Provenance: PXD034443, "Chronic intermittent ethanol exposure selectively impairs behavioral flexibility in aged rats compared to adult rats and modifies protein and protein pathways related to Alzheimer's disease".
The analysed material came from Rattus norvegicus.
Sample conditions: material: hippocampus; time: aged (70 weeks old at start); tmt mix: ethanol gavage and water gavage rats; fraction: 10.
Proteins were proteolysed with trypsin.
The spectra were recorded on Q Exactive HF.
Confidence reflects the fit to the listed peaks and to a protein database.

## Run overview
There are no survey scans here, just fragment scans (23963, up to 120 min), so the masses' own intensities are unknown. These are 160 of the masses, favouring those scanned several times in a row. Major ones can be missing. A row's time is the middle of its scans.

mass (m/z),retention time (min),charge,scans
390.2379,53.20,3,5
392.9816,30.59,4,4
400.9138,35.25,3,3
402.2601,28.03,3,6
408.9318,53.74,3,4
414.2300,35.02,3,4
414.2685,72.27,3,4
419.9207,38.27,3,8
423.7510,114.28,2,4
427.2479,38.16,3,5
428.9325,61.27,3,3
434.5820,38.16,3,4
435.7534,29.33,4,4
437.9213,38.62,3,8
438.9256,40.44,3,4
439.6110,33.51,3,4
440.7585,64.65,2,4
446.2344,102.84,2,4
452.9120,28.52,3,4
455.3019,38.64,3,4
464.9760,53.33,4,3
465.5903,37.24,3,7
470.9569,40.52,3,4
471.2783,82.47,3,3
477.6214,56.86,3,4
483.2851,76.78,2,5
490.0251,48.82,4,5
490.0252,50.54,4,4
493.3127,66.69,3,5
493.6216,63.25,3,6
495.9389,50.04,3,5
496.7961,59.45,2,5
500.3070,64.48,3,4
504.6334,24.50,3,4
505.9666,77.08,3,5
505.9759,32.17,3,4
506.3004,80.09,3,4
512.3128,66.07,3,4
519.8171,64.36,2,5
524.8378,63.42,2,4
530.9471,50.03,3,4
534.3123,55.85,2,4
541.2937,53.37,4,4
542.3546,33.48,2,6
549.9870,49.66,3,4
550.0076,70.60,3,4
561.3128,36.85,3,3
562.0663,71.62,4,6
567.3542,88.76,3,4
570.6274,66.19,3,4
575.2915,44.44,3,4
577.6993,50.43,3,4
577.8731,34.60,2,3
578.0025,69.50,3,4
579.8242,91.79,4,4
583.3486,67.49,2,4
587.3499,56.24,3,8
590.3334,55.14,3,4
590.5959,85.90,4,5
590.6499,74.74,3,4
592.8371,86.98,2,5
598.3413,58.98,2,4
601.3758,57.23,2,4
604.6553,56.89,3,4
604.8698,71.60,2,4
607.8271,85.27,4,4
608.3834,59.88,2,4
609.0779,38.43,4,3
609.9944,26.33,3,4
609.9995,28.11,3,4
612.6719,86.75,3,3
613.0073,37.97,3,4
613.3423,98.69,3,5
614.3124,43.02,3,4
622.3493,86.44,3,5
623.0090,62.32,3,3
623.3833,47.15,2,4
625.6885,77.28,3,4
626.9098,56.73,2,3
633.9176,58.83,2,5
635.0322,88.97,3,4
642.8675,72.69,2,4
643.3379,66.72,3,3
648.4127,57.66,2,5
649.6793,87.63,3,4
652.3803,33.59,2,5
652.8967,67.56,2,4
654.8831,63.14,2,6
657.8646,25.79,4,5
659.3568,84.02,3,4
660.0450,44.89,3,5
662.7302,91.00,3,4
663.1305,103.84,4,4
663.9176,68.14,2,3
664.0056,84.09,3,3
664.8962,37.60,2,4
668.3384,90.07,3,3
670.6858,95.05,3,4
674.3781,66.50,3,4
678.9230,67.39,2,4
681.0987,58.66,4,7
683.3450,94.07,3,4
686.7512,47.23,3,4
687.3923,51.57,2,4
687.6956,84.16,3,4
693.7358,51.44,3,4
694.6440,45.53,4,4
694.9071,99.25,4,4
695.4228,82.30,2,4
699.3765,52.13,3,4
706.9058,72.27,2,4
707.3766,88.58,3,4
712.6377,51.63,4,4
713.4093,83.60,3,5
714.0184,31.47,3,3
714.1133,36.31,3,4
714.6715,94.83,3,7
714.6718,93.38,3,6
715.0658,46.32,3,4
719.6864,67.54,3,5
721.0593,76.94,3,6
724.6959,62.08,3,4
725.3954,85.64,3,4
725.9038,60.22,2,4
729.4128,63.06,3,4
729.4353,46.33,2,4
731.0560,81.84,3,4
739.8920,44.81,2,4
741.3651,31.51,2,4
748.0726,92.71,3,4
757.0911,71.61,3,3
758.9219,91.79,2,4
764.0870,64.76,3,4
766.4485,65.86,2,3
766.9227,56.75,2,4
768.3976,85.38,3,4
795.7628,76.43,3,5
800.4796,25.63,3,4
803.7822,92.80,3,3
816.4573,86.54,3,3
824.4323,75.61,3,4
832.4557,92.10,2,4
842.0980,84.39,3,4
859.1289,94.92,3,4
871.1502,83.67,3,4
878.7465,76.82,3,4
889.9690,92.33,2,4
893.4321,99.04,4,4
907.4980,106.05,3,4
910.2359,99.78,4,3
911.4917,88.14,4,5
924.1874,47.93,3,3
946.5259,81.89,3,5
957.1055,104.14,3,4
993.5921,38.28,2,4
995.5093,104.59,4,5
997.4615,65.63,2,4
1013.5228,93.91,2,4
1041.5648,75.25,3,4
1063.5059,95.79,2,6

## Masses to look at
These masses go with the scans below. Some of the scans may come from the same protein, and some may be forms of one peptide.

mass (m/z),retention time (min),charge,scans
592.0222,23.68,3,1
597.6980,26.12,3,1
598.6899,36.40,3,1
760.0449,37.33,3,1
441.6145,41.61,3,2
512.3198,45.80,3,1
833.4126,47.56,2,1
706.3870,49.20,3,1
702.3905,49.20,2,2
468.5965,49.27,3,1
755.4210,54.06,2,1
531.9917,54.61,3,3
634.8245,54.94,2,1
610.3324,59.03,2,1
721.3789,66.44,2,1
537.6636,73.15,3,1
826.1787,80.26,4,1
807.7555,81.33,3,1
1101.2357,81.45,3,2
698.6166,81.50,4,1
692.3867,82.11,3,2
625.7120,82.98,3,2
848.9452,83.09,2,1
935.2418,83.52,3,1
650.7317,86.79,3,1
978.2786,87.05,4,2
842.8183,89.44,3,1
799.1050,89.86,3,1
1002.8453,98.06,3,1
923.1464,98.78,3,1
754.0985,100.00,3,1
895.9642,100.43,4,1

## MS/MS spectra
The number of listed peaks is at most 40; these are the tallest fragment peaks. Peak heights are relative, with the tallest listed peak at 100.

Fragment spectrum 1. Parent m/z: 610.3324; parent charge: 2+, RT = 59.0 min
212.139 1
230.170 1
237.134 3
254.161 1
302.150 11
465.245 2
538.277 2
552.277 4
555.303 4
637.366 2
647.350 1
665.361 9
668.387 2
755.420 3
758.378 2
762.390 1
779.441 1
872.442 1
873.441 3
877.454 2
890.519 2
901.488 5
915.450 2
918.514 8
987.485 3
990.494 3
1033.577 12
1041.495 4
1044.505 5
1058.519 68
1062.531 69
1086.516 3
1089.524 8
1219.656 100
Peptide candidates:
#1 [+304.2071]-C[+57.0215]SLPRPW [60%]
#2 anything else [40%]
From: Fructose-bisphosphate aldolase C (Aldoc, P09117), if the peptide is right
Annotated peaks: 302.150: y2, 555.303: y4, 668.387: y5, 755.420: y6, 465.245: b1, 552.277: b2, 665.361: b3, 918.514: b5, 538.277: y4-NH3, 647.350: b3-H2O, 901.488: b5-NH3, 637.366: a3, 890.519: a5, 1219.656: precursor

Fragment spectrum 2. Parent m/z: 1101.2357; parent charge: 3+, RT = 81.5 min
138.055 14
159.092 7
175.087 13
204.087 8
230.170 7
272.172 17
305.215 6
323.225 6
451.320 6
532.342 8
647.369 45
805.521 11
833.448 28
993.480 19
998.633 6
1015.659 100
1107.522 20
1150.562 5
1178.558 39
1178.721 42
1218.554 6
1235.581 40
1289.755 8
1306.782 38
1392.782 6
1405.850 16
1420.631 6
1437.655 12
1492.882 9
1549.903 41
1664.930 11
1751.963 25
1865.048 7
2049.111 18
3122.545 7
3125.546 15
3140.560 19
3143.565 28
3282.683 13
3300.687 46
Peptide candidates:
#1 [+304.2071]-GGLDWC[+57.0215]NAGW[+15.9949]LSDGSVQYPITK[+304.2071]PR [90%]
From: Hyaluronan and proteoglycan link protein 1 (Hapln1, P03994)
Annotated peaks: 272.172: y2, 805.521: y4, 1015.659: y6, 1178.721: y7, 1306.782: y8, 1405.850: y9, 1492.882: y10, 1549.903: y11, 1664.930: y12, 1751.963: y13, 1865.048: y14, 532.342: b3, 647.369: b4, 833.448: b5, 993.480: b6, 1107.522: b7, 1178.558: b8, 1235.581: b9, 1437.655: b10, 998.633: y6-NH3, 1289.755: y8-NH3, 2049.111: y15-H2O, 1218.554: b9-NH3, 1420.631: b10-NH3, 1150.562: a8, 159.092: immonium W, 305.215: whole tag

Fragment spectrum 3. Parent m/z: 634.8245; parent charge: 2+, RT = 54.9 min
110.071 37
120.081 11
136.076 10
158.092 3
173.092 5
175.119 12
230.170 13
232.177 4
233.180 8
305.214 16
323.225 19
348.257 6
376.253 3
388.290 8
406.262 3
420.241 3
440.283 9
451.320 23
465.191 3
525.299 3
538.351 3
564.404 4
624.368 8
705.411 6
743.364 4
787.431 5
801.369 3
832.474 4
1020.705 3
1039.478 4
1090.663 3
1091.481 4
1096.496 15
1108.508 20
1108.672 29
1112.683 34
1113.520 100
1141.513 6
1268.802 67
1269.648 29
Peptide candidates:
#1 [+304.2071]-YGVYC[+57.0215]FR [75%]
#2 anything else [25%]
From: Hyaluronan and proteoglycan link protein 1 (Hapln1, P03994), if the peptide is right
Annotated peaks: 175.119: y1, 801.369: y6, 525.299: b2, 624.368: b3, 787.431: b4, 158.092: y1-NH3, 465.191: y3-NH3, 440.283: a1, 120.081: immonium F, 136.076: immonium Y, 305.214: whole tag

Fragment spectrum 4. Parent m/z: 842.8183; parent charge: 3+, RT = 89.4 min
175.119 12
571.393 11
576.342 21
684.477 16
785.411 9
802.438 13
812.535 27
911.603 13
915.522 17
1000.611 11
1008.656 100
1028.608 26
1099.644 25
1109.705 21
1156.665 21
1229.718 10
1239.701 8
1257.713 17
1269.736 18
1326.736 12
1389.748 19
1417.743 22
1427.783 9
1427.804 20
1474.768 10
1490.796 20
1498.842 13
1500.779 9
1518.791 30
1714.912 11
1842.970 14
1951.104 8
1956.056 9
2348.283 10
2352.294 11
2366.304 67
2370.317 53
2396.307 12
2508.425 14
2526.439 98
Peptide candidates:
#1 [+304.2071]-RDPELLAGTC[+57.0215]TPVQLVALIR [99%]
From: Multiple inositol polyphosphate phosphatase 1 (Minpp1, O35217)
Annotated peaks: 175.119: y1, 571.393: y5, 684.477: y6, 812.535: y7, 911.603: y8, 1008.656: y9, 1109.705: y10, 1269.736: y11, 1427.804: y13, 1498.842: y14, 1951.104: y18, 576.342: b2, 802.438: b4, 915.522: b5, 1028.608: b6, 1099.644: b7, 1156.665: b8, 1257.713: b9, 1417.743: b10, 1518.791: b11, 1714.912: b13, 1842.970: b14, 1956.056: b15, 785.411: b4-NH3, 1239.701: b9-H2O, 1500.779: b11-H2O, 1000.611: a6, 1229.718: a9, 1389.748: a10, 1490.796: a11, 2526.439: precursor

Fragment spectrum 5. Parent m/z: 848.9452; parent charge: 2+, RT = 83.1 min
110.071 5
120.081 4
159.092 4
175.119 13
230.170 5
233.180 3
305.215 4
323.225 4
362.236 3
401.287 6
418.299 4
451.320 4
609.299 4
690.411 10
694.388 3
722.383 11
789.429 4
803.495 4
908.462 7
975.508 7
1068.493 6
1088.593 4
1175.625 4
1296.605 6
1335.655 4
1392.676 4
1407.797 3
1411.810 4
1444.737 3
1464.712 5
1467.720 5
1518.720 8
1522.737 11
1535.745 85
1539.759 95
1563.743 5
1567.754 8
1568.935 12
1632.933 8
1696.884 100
Peptide candidates:
#1 [+304.2071]-GC[+57.0215]SIWC[+57.0215]VELIR [99%]
From: Queuosine 5'-phosphate N-glycosylase/hydrolase (Qng1, A6KAK3)
Annotated peaks: 175.119: y1, 401.287: y3, 789.429: y6, 975.508: y7, 1088.593: y8, 1175.625: y9, 1335.655: y10, 362.236: b1, 609.299: b3, 722.383: b4, 908.462: b5, 1068.493: b6, 1296.605: b8, 694.388: a4, 1696.884: precursor, 159.092: immonium W, 305.215: whole tag

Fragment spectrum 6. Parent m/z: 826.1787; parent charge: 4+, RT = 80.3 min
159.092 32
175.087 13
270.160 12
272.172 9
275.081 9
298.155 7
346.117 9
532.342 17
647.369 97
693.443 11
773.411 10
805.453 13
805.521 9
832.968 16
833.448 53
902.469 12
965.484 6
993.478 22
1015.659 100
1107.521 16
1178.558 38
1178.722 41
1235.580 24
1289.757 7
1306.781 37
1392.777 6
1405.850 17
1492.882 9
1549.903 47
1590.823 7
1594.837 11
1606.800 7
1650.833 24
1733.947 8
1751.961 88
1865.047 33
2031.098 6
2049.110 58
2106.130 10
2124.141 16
The same neutral mass as scan 2, in a different charge state. Recurring here: scan 2's y6, y7, y8, y9, y10, y11, y13 and y14.
Peptide candidates:
#1 [+304.2071]-GGLDWC[+57.0215]NAGW[+15.9949]LSDGSVQYPITK[+304.2071]PR [90%]
From: Hyaluronan and proteoglycan link protein 1 (Hapln1, P03994)
Annotated peaks: 272.172: y2, 805.521: y4, 1015.659: y6, 1178.722: y7, 1306.781: y8, 1405.850: y9, 1492.882: y10, 1549.903: y11, 832.968: y12++, 1751.961: y13, 1865.047: y14, 2124.141: y16, 532.342: b3, 647.369: b4, 833.448: b5, 993.478: b6, 1107.521: b7, 1178.558: b8, 1235.580: b9, 1289.757: y8-NH3, 1733.947: y13-H2O, 2049.110: y15-H2O, 2106.130: y16-H2O, 805.453: a5, 965.484: a6, 275.081: int(C[+57.0215]N), 346.117: int(C[+57.0215]NA), 159.092: immonium W

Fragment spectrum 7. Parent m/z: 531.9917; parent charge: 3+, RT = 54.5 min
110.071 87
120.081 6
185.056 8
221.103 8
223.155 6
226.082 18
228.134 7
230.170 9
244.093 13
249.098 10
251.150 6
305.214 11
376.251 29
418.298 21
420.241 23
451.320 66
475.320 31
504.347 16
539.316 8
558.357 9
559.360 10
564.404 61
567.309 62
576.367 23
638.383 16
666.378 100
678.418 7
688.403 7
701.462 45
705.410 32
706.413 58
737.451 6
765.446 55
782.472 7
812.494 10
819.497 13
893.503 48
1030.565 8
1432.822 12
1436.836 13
Peptide candidates:
#1 [+304.2071]-DFVVQHLK[+304.2071] [99%]
From: Sushi domain containing 2 (Susd2, A0A0G2K0Q8)
Annotated peaks: 451.320: y1, 564.404: y2, 701.462: y3, 420.241: b1, 567.309: b2, 666.378: b3, 765.446: b4, 893.503: b5, 1030.565: b6, 812.494: y4-NH3, 539.316: a2, 638.383: a3, 737.451: a4, 223.155: int(HL-CO), 228.134: int(VQ), 251.150: int(HL), 110.071: immonium H, 120.081: immonium F, 305.214: whole tag

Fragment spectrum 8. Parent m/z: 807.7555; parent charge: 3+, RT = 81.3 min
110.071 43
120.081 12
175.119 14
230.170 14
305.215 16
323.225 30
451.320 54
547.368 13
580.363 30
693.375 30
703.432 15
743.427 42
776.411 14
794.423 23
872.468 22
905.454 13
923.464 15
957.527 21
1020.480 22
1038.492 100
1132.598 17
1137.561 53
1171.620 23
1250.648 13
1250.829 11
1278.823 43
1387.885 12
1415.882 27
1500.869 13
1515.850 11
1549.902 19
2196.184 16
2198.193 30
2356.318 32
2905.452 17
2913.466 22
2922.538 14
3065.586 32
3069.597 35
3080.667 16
Peptide candidates:
#1 [+304.2071]-TGTETEDVLGELEYEK[+304.2071] [99%]
From: Protein capicua homolog (Cic, A0A8I6APH0)
Annotated peaks: 451.320: y1, 580.363: y2, 743.427: y3, 872.468: y4, 1171.620: y7, 693.375: b4, 794.423: b5, 923.464: b6, 1038.492: b7, 1137.561: b8, 1250.648: b9, 776.411: b5-H2O, 905.454: b6-H2O, 1020.480: b7-H2O, 305.215: whole tag

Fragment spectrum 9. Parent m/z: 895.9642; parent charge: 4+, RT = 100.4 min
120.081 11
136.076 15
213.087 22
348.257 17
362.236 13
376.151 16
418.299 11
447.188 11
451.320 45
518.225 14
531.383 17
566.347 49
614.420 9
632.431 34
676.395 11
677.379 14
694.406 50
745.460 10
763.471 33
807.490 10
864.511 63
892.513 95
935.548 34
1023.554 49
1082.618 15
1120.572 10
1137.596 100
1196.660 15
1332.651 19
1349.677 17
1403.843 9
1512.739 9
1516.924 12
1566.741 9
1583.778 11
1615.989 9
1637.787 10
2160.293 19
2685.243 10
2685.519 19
Peptide candidates:
#1 [+304.2071]-LLTMEMNPDYAAITQQM[+15.9949]LNFAGLQDK[+304.2071] [99%]
From: Catechol O-methyltransferase (Comt, P22734)
Annotated peaks: 451.320: y1, 566.347: y2, 694.406: y3, 807.490: y4, 864.511: y5, 935.548: y6, 1082.618: y7, 1196.660: y8, 418.299: b1, 531.383: b2, 632.431: b3, 763.471: b4, 892.513: b5, 1023.554: b6, 1137.596: b7, 1349.677: b9, 1512.739: b10, 1583.778: b11, 676.395: y3-H2O, 677.379: y3-NH3, 614.420: b3-H2O, 745.460: b4-H2O, 1120.572: b7-NH3, 1332.651: b9-NH3, 1566.741: b11-NH3, 1637.787: b12-NH3, 213.087: int(PD), 376.151: int(PDY), 447.188: int(PDYA), 518.225: int(PDYAA), 120.081: immonium F, 136.076: immonium Y

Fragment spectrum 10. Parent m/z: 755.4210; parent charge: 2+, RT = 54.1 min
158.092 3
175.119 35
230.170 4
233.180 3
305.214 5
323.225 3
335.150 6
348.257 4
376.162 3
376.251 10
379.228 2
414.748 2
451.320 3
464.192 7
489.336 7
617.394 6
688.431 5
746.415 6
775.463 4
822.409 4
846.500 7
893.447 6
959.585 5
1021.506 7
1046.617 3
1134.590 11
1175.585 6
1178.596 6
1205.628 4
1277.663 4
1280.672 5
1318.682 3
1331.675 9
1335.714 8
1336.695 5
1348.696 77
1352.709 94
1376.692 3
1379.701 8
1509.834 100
Peptide candidates:
#1 [+304.2071]-ALQASALSAW[+31.9898]R [90%]
From: Fructose-bisphosphate aldolase C (Aldoc, P09117)
Annotated peaks: 175.119: y1, 822.409: y7, 893.447: y8, 1021.506: y9, 1134.590: y10, 376.251: b1, 489.336: b2, 617.394: b3, 688.431: b4, 775.463: b5, 846.500: b6, 959.585: b7, 1046.617: b8, 1335.714: b10, 158.092: y1-NH3, 376.162: y2-NH3, 348.257: a1, 746.415: precursor-H2O++, 1509.834: precursor, 305.214: whole tag

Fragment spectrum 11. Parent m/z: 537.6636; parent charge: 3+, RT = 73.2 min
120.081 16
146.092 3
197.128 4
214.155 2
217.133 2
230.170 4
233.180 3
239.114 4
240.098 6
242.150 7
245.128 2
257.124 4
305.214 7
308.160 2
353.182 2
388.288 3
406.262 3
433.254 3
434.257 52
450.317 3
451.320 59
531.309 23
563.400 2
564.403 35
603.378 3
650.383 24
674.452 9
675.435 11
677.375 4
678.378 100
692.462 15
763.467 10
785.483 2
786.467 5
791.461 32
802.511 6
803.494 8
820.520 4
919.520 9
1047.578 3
Peptide candidates:
#1 [+304.2071]-EPFLQQLK[+304.2071] [99%]
From: Eukaryotic translation initiation factor 3 subunit L (Eif3l, A0A8I5ZLD0)
Annotated peaks: 451.320: y1, 564.403: y2, 692.462: y3, 820.520: y4, 434.257: b1, 531.309: b2, 678.378: b3, 791.461: b4, 919.520: b5, 1047.578: b6, 674.452: y3-H2O, 675.435: y3-NH3, 802.511: y4-H2O, 803.494: y4-NH3, 406.262: a1, 650.383: a3, 763.467: a4, 214.155: int(LQ-CO), 217.133: int(PF-CO), 242.150: int(LQ), 245.128: int(PF), 257.124: int(QQ), 120.081: immonium F, 305.214: whole tag

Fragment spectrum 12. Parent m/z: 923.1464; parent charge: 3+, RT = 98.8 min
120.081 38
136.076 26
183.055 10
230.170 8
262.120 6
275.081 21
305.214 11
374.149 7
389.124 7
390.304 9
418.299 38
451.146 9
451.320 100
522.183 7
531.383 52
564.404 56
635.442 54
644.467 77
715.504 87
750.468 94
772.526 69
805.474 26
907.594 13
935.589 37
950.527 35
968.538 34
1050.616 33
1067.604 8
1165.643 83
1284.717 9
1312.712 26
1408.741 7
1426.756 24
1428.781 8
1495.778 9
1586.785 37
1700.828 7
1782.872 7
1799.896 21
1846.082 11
Peptide candidates:
#1 [+304.2071]-LLLAGYDDFNC[+57.0215]NVW[+31.9898]DALK[+304.2071] [90%]
From: Guanine nucleotide-binding protein G(I)/G(S)/G(T) subunit beta-1 (Gnb1, P54311)
Annotated peaks: 451.320: y1, 564.404: y2, 635.442: y3, 750.468: y4, 968.538: y5, 1067.604: y6, 418.299: b1, 531.383: b2, 644.467: b3, 715.504: b4, 772.526: b5, 935.589: b6, 1050.616: b7, 1165.643: b8, 1312.712: b9, 1426.756: b10, 1586.785: b11, 1700.828: b12, 1799.896: b13, 950.527: y5-H2O, 1408.741: b10-H2O, 1782.872: b13-NH3, 390.304: a1, 907.594: a6, 1284.717: a9, 262.120: int(FN), 275.081: int(NC[+57.0215]), 374.149: int(C[+57.0215]NV), 389.124: int(NC[+57.0215]N), 451.146: int(GYDD), 120.081: immonium F, 136.076: immonium Y, 305.214: whole tag

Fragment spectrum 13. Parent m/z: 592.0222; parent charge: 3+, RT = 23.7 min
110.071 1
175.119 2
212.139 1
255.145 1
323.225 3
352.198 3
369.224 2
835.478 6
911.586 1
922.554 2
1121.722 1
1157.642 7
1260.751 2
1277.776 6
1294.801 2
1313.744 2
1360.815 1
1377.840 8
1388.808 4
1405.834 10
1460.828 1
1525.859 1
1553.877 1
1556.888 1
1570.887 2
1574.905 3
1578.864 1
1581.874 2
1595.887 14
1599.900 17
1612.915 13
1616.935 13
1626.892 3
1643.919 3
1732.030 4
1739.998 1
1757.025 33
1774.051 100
Peptide candidates:
#1 [+304.2071]-RRPPQPIQQPPR [99%]
From: Disintegrin and metalloproteinase domain-containing protein 10 (Adam10, Q10743)
Annotated peaks: 175.119: y1, 369.224: y3, 835.478: y7, 1157.642: y10, 1313.744: y11, 1277.776: b8, 1405.834: b9, 255.145: y2-NH3, 352.198: y3-NH3, 922.554: b5-NH3, 1260.751: b8-NH3, 1388.808: b9-NH3, 1377.840: a9, 1774.051: precursor

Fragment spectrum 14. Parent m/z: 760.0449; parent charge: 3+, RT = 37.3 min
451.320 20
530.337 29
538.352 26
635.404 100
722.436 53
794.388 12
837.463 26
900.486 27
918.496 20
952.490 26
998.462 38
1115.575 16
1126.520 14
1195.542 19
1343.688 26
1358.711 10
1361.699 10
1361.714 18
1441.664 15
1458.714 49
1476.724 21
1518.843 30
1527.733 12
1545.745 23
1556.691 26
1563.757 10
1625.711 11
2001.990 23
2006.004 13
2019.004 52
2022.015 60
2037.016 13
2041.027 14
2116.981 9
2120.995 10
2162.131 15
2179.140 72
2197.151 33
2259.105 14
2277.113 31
Peptide candidates:
#1 [+304.2071]-RS[+79.9663]PSADQSLDDSPSK[+304.2071] [55%]
#2 anything else [45%]
From: Isoform B of Potassium voltage-gated channel subfamily KQT member 2 (Kcnq2, O88943-2) (or a close relative), if the peptide is right
Annotated peaks: 451.320: y1, 538.352: y2, 635.404: y3, 722.436: y4, 837.463: y5, 952.490: y6, 998.462: b6, 1126.520: b7, 1441.664: b10, 1556.691: b11, 530.337: b2-H3PO4, 794.388: b4-H2O, 900.486: b6-H3PO4, 1115.575: b8-H3PO4, 1195.542: b8-H2O, 1343.688: b10-H3PO4, 1458.714: b11-H3PO4, 1545.745: b12-H3PO4, 1625.711: b12-H2O

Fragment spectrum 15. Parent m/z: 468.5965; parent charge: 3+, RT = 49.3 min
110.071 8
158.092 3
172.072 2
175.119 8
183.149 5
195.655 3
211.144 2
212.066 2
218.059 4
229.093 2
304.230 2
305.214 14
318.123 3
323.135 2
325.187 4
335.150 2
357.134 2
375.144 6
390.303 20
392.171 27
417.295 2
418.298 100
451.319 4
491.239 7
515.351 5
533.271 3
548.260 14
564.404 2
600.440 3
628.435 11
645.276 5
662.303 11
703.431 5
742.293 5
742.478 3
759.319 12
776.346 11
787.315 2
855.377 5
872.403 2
Peptide candidates:
#1 [+304.2071]-IPLNNGVGC[+57.0215]R [99%]
From: Endoplasmic reticulum-Golgi intermediate compartment protein (Ergic1, A0ABK0LBR7)
Annotated peaks: 175.119: y1, 335.150: y2, 392.171: y3, 491.239: y4, 548.260: y5, 662.303: y6, 776.346: y7, 418.298: b1, 515.351: b2, 628.435: b3, 742.478: b4, 158.092: y1-NH3, 318.123: y2-NH3, 375.144: y3-NH3, 645.276: y6-NH3, 759.319: y7-NH3, 872.403: y8-NH3, 390.303: a1, 600.440: a3, 172.072: int(NG), 183.149: int(PL-CO), 211.144: int(PL), 218.059: int(GC[+57.0215]), 229.093: int(NN), 325.187: int(PLN), 305.214: whole tag

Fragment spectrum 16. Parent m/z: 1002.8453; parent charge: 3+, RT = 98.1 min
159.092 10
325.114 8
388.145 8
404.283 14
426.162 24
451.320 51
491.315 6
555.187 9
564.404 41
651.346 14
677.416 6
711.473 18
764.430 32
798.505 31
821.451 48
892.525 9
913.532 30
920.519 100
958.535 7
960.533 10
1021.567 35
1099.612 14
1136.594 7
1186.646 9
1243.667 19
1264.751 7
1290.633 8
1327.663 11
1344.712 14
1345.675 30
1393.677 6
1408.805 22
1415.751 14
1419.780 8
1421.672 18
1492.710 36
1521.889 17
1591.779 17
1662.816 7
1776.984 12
Peptide candidates:
#1 [+304.2071]-VSC[+57.0215]LGVTDD[-18.0106]GMAVATGSWDSFLK[+304.2071] [85%]
#2 anything else [15%]
From: Guanine nucleotide-binding protein G(I)/G(S)/G(T) subunit beta-1 (Gnb1, P54311) (or a close relative)
Annotated peaks: 451.320: y1, 564.404: y2, 711.473: y3, 798.505: y4, 913.532: y5, 1099.612: y6, 1186.646: y7, 1243.667: y8, 1344.712: y9, 1415.751: y10, 404.283: b1, 491.315: b2, 651.346: b3, 764.430: b4, 821.451: b5, 920.519: b6, 1021.567: b7, 1136.594: b8, 1290.633: b10, 1421.672: b11, 1492.710: b12, 1591.779: b13, 1662.816: b14, 892.525: a6, 1393.677: a11, 159.092: immonium W

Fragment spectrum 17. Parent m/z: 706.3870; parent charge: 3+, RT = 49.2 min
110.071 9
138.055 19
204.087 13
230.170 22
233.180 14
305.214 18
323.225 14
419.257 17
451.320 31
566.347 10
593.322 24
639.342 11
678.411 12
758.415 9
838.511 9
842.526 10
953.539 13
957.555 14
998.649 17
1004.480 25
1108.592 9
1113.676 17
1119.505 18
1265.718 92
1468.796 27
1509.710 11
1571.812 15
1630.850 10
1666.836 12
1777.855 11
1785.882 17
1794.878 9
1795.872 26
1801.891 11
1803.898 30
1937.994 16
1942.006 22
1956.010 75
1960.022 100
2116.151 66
Peptide candidates:
#1 [+304.2071]-NYGFW[+31.9898]DK[+304.2071]DK[+304.2071] [90%]
From: Hyaluronan and proteoglycan link protein 1 (Hapln1, P03994)
Annotated peaks: 451.320: y1, 566.347: y2, 998.649: y3, 1113.676: y4, 419.257: b1, 639.342: b3, 1004.480: b5, 1119.505: b6, 1666.836: b8, 305.214: whole tag

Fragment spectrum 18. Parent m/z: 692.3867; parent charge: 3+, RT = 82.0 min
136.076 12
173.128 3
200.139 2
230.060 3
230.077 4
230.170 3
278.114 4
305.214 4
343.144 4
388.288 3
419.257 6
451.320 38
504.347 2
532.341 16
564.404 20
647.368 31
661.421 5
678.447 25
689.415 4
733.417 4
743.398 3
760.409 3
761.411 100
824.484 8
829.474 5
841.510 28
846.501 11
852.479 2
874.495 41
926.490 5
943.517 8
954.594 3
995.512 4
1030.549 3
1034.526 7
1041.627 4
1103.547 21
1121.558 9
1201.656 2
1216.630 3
Peptide candidates:
#1 [+304.2071]-GGLDNIC[+57.0215]SIYNLK[+304.2071] [99%]
From: Guanine nucleotide-binding protein G(I)/G(S)/G(T) subunit beta-1 (Gnb1, P54311) (or a close relative)
Annotated peaks: 451.320: y1, 564.404: y2, 678.447: y3, 841.510: y4, 954.594: y5, 1041.627: y6, 1201.656: y7, 419.257: b2, 532.341: b3, 647.368: b4, 761.411: b5, 874.495: b6, 1034.526: b7, 1121.558: b8, 661.421: y3-NH3, 824.484: y4-NH3, 743.398: b5-H2O, 1103.547: b8-H2O, 1216.630: b9-H2O, 504.347: a3, 733.417: a5, 846.501: a6, 230.077: int(DN), 278.114: int(YN), 136.076: immonium Y, 305.214: whole tag

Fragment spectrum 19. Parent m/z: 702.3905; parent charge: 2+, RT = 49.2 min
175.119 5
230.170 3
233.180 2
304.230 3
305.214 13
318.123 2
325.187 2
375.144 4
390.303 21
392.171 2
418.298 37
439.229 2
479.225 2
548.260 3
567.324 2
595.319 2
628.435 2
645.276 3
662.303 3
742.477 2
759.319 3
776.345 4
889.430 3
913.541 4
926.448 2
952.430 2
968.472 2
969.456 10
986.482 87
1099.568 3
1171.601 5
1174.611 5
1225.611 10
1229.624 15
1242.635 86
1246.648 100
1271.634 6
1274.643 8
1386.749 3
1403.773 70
The same neutral mass as scan 15, in a different charge state and at about the same time. Recurring here: scan 15's b1, b3, b4, y1, y3, y5, y6 and y7.
Peptide candidates:
#1 [+304.2071]-IPLNNGVGC[+57.0215]R [99%]
From: Endoplasmic reticulum-Golgi intermediate compartment protein (Ergic1, A0ABK0LBR7)
Annotated peaks: 175.119: y1, 392.171: y3, 548.260: y5, 662.303: y6, 776.345: y7, 889.430: y8, 986.482: y9, 418.298: b1, 628.435: b3, 742.477: b4, 913.541: b6, 318.123: y2-NH3, 375.144: y3-NH3, 645.276: y6-NH3, 759.319: y7-NH3, 969.456: y9-NH3, 390.303: a1, 1403.773: precursor, 325.187: int(PLN), 439.229: int(PLNN), 595.319: int(PLNNGV), 305.214: whole tag

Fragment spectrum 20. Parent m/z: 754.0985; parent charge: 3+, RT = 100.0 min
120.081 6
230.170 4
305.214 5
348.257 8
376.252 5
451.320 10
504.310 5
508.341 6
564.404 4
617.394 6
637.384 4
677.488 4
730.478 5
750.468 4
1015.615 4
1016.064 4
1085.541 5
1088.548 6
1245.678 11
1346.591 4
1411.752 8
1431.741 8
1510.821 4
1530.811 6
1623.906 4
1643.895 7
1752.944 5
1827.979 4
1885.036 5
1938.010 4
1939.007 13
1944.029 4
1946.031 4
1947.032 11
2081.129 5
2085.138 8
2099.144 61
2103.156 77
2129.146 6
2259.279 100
Peptide candidates: unknown

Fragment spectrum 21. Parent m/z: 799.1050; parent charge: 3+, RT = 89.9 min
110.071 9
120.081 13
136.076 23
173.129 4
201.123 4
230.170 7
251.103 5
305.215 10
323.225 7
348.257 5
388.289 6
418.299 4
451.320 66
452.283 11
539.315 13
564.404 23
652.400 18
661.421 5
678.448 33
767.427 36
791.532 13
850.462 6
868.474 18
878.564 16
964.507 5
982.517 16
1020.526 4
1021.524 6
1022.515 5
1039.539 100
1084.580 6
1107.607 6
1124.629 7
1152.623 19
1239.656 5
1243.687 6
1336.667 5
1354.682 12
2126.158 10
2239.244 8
Peptide candidates:
#1 [+304.2071]-FSIDTNGISDYSLNIK[+304.2071] [99%]
From: Alpha-1-inhibitor 3 (A1i3, P14046)
Annotated peaks: 451.320: y1, 564.404: y2, 678.448: y3, 791.532: y4, 878.564: y5, 1243.687: y8, 452.283: b1, 539.315: b2, 652.400: b3, 767.427: b4, 868.474: b5, 982.517: b6, 1039.539: b7, 1152.623: b8, 1239.656: b9, 1354.682: b10, 661.421: y3-NH3, 850.462: b5-H2O, 964.507: b6-H2O, 1021.524: b7-H2O, 1022.515: b7-NH3, 1336.667: b10-H2O, 1124.629: a8, 173.129: int(SI-CO), 201.123: int(SI), 251.103: int(YS), 120.081: immonium F, 136.076: immonium Y, 305.215: whole tag

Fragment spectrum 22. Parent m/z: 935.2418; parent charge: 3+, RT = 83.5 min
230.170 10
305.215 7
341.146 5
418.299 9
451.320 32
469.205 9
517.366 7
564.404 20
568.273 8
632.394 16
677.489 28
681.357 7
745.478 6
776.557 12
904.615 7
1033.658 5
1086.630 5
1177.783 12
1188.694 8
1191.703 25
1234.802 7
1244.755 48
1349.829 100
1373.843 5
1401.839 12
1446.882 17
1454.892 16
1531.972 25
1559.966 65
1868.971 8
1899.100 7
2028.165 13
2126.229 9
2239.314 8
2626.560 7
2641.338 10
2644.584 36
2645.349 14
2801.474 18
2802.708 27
Peptide candidates:
#1 [+304.2071]-LVDIK[+304.2071]GDPIPNEQVLIK[+304.2071] [99%]
From: Alpha-1-inhibitor 3 (A1i3, P14046)
Annotated peaks: 451.320: y1, 564.404: y2, 677.489: y3, 776.557: y4, 904.615: y5, 1033.658: y6, 1244.755: y8, 1454.892: y10, 418.299: b1, 517.366: b2, 632.394: b3, 745.478: b4, 1177.783: b5, 1234.802: b6, 1349.829: b7, 1446.882: b8, 1559.966: b9, 2028.165: b13, 1531.972: a9, 341.146: int(PNE), 469.205: int(PNEQ), 568.273: int(PNEQV), 681.357: int(PNEQVL), 305.215: whole tag

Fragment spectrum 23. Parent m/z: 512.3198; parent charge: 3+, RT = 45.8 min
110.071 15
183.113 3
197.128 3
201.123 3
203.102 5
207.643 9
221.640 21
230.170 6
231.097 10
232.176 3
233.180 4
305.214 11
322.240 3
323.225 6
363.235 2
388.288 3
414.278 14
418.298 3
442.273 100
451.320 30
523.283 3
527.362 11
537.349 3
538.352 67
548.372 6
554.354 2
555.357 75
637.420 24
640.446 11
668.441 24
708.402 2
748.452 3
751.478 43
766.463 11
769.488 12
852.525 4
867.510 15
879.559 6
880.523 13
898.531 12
Peptide candidates:
#1 [+304.2071]-HLLTEVSK[+304.2071] [99%]
From: Activity-regulated cytoskeleton-associated protein (Arc, Q63053)
Annotated peaks: 451.320: y1, 538.352: y2, 637.420: y3, 766.463: y4, 867.510: y5, 442.273: b1, 221.640: b1++, 555.357: b2, 668.441: b3, 769.488: b4, 898.531: b5, 748.452: y4-H2O, 537.349: b2-H2O, 751.478: b4-H2O, 880.523: b5-H2O, 414.278: a1, 527.362: a2, 640.446: a3, 203.102: int(TE-CO), 231.097: int(TE), 110.071: immonium H, 305.214: whole tag

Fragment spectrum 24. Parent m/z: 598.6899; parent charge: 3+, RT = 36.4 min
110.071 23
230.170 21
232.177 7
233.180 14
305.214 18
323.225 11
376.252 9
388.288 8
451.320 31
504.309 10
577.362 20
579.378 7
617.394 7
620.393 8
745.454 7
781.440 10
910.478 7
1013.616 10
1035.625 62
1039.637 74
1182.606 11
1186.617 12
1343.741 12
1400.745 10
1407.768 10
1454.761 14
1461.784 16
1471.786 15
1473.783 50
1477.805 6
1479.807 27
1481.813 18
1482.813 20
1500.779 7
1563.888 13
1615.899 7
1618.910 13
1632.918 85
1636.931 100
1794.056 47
Peptide candidates:
#1 [+304.2071]-FK[+304.2071]ETNDK[+304.2071] [90%]
From: Protein Red (Ik, Q66HG8)
Annotated peaks: 451.320: y1, 781.440: y4, 910.478: y5, 1013.616: b3, 1343.741: b6, 1794.056: precursor, 305.214: whole tag

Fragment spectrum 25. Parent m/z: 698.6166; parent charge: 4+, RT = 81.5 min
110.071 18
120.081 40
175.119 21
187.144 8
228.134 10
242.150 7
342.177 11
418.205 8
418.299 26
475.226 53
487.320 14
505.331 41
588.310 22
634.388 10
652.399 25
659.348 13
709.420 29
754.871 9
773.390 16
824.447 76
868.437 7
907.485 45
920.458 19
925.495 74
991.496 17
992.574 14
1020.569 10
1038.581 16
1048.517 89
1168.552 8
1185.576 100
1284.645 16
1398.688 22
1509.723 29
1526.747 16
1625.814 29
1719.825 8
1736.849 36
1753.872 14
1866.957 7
Peptide candidates:
#1 [+304.2071]-LSFGDTLQVQNVHGAFNALGGADR [99%]
From: Endoplasmic reticulum-Golgi intermediate compartment protein (Ergic1, A0ABK0LBR7)
Annotated peaks: 175.119: y1, 418.205: y4, 475.226: y5, 588.310: y6, 659.348: y7, 773.390: y8, 920.458: y9, 991.496: y10, 1048.517: y11, 1185.576: y12, 1284.645: y13, 1398.688: y14, 1526.747: y15, 1625.814: y16, 1753.872: y17, 1866.957: y18, 418.299: b1, 505.331: b2, 652.399: b3, 709.420: b4, 824.447: b5, 925.495: b6, 1038.581: b7, 1168.552: y12-NH3, 1509.723: y15-NH3, 754.871: y15-H2O++, 1736.849: y17-NH3, 868.437: y17-H2O++, 487.320: b2-H2O, 634.388: b3-H2O, 907.485: b6-H2O, 1020.569: b7-H2O, 228.134: int(QV), 242.150: int(LQ), 342.177: int(VQN), 110.071: immonium H, 120.081: immonium F

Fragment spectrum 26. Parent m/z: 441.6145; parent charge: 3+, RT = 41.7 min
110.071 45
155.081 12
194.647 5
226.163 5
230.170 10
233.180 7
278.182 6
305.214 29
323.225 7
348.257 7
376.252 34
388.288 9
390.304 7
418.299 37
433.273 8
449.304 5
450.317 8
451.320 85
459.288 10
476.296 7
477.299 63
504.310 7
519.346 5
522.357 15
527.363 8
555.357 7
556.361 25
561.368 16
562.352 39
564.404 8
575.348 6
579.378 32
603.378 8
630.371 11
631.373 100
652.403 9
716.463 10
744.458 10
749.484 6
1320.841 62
Peptide candidates:
#1 [+304.2071]-ATPGLQK[+304.2071] [99%]
From: Nuclear pore complex protein (Nup107, A0ABK0KZR7)
Annotated peaks: 451.320: y1, 226.163: y1++, 579.378: y2, 749.484: y4, 376.252: b1, 477.299: b2, 631.373: b4, 744.458: b5, 561.368: y2-H2O, 562.352: y2-NH3, 459.288: b2-H2O, 348.257: a1, 449.304: a2, 603.378: a4, 716.463: a5, 155.081: int(PG), 305.214: whole tag

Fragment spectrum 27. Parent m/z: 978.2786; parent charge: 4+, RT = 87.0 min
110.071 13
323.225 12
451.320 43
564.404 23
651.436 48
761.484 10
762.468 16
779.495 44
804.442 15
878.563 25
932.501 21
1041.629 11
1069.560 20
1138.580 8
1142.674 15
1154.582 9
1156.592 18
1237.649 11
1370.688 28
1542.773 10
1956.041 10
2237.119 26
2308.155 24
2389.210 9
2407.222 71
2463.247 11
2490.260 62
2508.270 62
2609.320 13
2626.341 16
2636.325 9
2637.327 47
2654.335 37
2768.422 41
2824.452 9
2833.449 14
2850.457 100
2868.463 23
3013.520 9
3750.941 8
Peptide candidates: unidentified

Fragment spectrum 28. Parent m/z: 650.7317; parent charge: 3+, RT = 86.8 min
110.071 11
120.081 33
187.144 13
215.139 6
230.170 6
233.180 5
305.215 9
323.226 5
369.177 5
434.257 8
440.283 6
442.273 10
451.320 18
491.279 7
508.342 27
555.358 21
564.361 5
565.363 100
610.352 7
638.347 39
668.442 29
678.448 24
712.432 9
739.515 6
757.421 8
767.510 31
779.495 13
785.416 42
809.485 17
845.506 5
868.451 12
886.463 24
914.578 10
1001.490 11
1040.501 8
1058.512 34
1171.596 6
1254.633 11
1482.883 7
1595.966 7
Peptide candidates:
#1 [+304.2071]-HLLVFINPFGGK[+304.2071] [99%]
From: Ceramide kinase (Cerk, D3Z9Y3)
Annotated peaks: 451.320: y1, 508.342: y2, 565.363: y3, 712.432: y4, 809.485: y5, 442.273: b1, 555.358: b2, 668.442: b3, 767.510: b4, 914.578: b5, 739.515: a4, 110.071: immonium H, 120.081: immonium F, 305.215: whole tag

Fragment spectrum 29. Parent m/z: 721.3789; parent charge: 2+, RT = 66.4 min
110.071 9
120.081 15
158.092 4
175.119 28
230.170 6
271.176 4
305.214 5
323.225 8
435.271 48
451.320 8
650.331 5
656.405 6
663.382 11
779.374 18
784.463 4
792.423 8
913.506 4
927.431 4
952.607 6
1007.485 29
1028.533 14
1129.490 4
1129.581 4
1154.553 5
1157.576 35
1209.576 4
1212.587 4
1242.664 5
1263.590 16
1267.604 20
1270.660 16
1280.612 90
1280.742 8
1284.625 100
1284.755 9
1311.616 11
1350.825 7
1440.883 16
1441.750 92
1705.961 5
Peptide candidates:
#1 [+304.2071]-SEEEIDFLR [99%]
From: Eukaryotic translation initiation factor 3 subunit L (Eif3l, A0A8I5ZLD0)
Annotated peaks: 175.119: y1, 435.271: y3, 663.382: y5, 792.423: y6, 650.331: b3, 779.374: b4, 1007.485: b6, 1154.553: b7, 158.092: y1-NH3, 271.176: y2-NH3, 1441.750: precursor, 120.081: immonium F, 305.214: whole tag

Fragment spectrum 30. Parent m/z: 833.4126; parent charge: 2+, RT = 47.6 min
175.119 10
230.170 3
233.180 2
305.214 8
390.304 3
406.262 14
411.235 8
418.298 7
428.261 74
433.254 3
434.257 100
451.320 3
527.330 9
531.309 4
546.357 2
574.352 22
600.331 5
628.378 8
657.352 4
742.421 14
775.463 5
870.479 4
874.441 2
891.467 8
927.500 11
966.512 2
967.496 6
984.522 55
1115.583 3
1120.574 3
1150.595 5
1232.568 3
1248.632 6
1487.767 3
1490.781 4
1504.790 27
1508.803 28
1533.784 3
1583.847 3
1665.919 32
Peptide candidates:
#1 [+304.2071]-EPC[+47.9847]GGQNTVPGVR [90%]
From: Hyaluronan and proteoglycan link protein 1 (Hapln1, P03994)
Annotated peaks: 175.119: y1, 428.261: y4, 527.330: y5, 628.378: y6, 742.421: y7, 870.479: y8, 927.500: y9, 984.522: y10, 1232.568: y12, 434.257: b1, 531.309: b2, 411.235: y4-NH3, 966.512: y10-H2O, 967.496: y10-NH3, 406.262: a1, 305.214: whole tag

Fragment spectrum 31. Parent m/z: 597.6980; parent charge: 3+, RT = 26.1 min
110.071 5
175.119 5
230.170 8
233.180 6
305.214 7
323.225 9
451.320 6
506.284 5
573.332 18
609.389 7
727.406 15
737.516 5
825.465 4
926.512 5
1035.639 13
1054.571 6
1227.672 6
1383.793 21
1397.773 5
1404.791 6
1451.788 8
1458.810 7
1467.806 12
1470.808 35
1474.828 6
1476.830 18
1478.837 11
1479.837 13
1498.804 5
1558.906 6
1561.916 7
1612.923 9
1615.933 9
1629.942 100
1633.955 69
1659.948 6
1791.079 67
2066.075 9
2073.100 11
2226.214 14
Peptide candidates:
#1 [+304.2071]-K[+304.2071]QTSEGTK[+304.2071] [90%]
From: E3 ubiquitin-protein ligase UHRF (Uhrf2, A0ABK0LZ93)
Annotated peaks: 451.320: y1, 609.389: y3, 825.465: y5, 926.512: y6, 1054.571: y7, 737.516: b1, 1035.639: b4-H2O, 1791.079: precursor, 305.214: whole tag

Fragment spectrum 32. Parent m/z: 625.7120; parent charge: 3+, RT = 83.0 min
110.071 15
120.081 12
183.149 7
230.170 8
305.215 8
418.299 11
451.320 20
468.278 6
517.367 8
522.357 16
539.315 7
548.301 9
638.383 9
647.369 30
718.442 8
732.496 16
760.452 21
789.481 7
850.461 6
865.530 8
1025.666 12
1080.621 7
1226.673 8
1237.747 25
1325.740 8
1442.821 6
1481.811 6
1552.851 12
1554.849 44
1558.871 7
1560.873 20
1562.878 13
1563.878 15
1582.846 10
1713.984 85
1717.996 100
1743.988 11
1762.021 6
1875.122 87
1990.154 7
Peptide candidates: no reliable match

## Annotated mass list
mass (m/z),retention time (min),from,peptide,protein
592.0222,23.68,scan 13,[+304.2071]-RRPPQPIQQPPR,Adam10
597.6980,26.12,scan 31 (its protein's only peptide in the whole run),[+304.2071]-K[+304.2071]QTSEGTK[+304.2071],Uhrf2 (rests on one peptide)
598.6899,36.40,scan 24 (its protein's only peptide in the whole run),[+304.2071]-FK[+304.2071]ETNDK[+304.2071],Ik (rests on one peptide)
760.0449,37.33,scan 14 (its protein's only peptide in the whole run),[+304.2071]-RS[+79.9663]PSADQSLDDSPSK[+304.2071] (uncertain),"Kcnq2 (or a close relative), if the peptide is right (rests on one peptide)"
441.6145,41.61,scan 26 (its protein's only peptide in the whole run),[+304.2071]-ATPGLQK[+304.2071],Nup107 (rests on one peptide)
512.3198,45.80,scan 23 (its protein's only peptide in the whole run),[+304.2071]-HLLTEVSK[+304.2071],Arc (rests on one peptide)
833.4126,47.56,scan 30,[+304.2071]-EPC[+47.9847]GGQNTVPGVR,Hapln1
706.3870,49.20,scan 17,[+304.2071]-NYGFW[+31.9898]DK[+304.2071]DK[+304.2071],Hapln1
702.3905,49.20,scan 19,[+304.2071]-IPLNNGVGC[+57.0215]R,Ergic1
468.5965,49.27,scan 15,[+304.2071]-IPLNNGVGC[+57.0215]R,Ergic1
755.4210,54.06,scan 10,[+304.2071]-ALQASALSAW[+31.9898]R,Aldoc
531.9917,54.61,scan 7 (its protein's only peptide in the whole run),[+304.2071]-DFVVQHLK[+304.2071],Susd2 (rests on one peptide)
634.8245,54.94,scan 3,[+304.2071]-YGVYC[+57.0215]FR (uncertain),"Hapln1, if the peptide is right"
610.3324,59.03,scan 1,[+304.2071]-C[+57.0215]SLPRPW (uncertain),"Aldoc, if the peptide is right"
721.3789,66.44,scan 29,[+304.2071]-SEEEIDFLR,Eif3l
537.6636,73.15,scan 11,[+304.2071]-EPFLQQLK[+304.2071],Eif3l
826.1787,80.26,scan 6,[+304.2071]-GGLDWC[+57.0215]NAGW[+15.9949]LSDGSVQYPITK[+304.2071]PR,Hapln1
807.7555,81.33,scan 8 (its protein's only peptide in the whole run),[+304.2071]-TGTETEDVLGELEYEK[+304.2071],Cic (rests on one peptide)
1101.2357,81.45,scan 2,[+304.2071]-GGLDWC[+57.0215]NAGW[+15.9949]LSDGSVQYPITK[+304.2071]PR,Hapln1
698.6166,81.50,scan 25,[+304.2071]-LSFGDTLQVQNVHGAFNALGGADR,Ergic1
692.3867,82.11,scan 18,[+304.2071]-GGLDNIC[+57.0215]SIYNLK[+304.2071],Gnb1 (or a close relative)
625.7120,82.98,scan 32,not assigned,-
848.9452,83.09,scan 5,[+304.2071]-GC[+57.0215]SIWC[+57.0215]VELIR,Qng1
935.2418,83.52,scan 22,[+304.2071]-LVDIK[+304.2071]GDPIPNEQVLIK[+304.2071],A1i3
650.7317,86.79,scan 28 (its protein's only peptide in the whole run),[+304.2071]-HLLVFINPFGGK[+304.2071],Cerk (rests on one peptide)
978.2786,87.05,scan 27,not assigned,-
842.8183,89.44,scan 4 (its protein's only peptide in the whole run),[+304.2071]-RDPELLAGTC[+57.0215]TPVQLVALIR,Minpp1 (rests on one peptide)
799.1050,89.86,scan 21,[+304.2071]-FSIDTNGISDYSLNIK[+304.2071],A1i3
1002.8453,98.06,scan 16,[+304.2071]-VSC[+57.0215]LGVTDD[-18.0106]GMAVATGSWDSFLK[+304.2071],Gnb1 (or a close relative)
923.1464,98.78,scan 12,[+304.2071]-LLLAGYDDFNC[+57.0215]NVW[+31.9898]DALK[+304.2071],Gnb1
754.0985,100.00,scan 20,not assigned,-
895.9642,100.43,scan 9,[+304.2071]-LLTMEMNPDYAAITQQM[+15.9949]LNFAGLQDK[+304.2071],Comt

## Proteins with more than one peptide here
- Scans 2, 6, 17 and 30: 3 peptides of Hyaluronan and proteoglycan link protein 1 (Hapln1, P03994). These scans cover residues 200-245 of its 354 residues. Scan 3 may belong here too.
- Scans 11 and 29: 2 peptides of Eukaryotic translation initiation factor 3 subunit L (Eif3l, A0A8I5ZLD0). These scans cover residues 265-273 and 495-502 of its 621 residues.
- Scans 12, 16 and 18: 3 peptides of Guanine nucleotide-binding protein G(I)/G(S)/G(T) subunit beta-1 (Gnb1, P54311). These scans cover residues 115-127, 284-301 and 315-337 of its 340 residues. 2 of the peptides could also come from a close relative.
- Scans 15, 19 and 25: 2 peptides of Endoplasmic reticulum-Golgi intermediate compartment protein (Ergic1, A0ABK0LBR7). These scans cover residues 130-139 and 176-199 of its 313 residues.
- Scans 21 and 22: 2 peptides of Alpha-1-inhibitor 3 (A1i3, P14046). These scans cover residues 369-385 and 405-420 of its 1477 residues.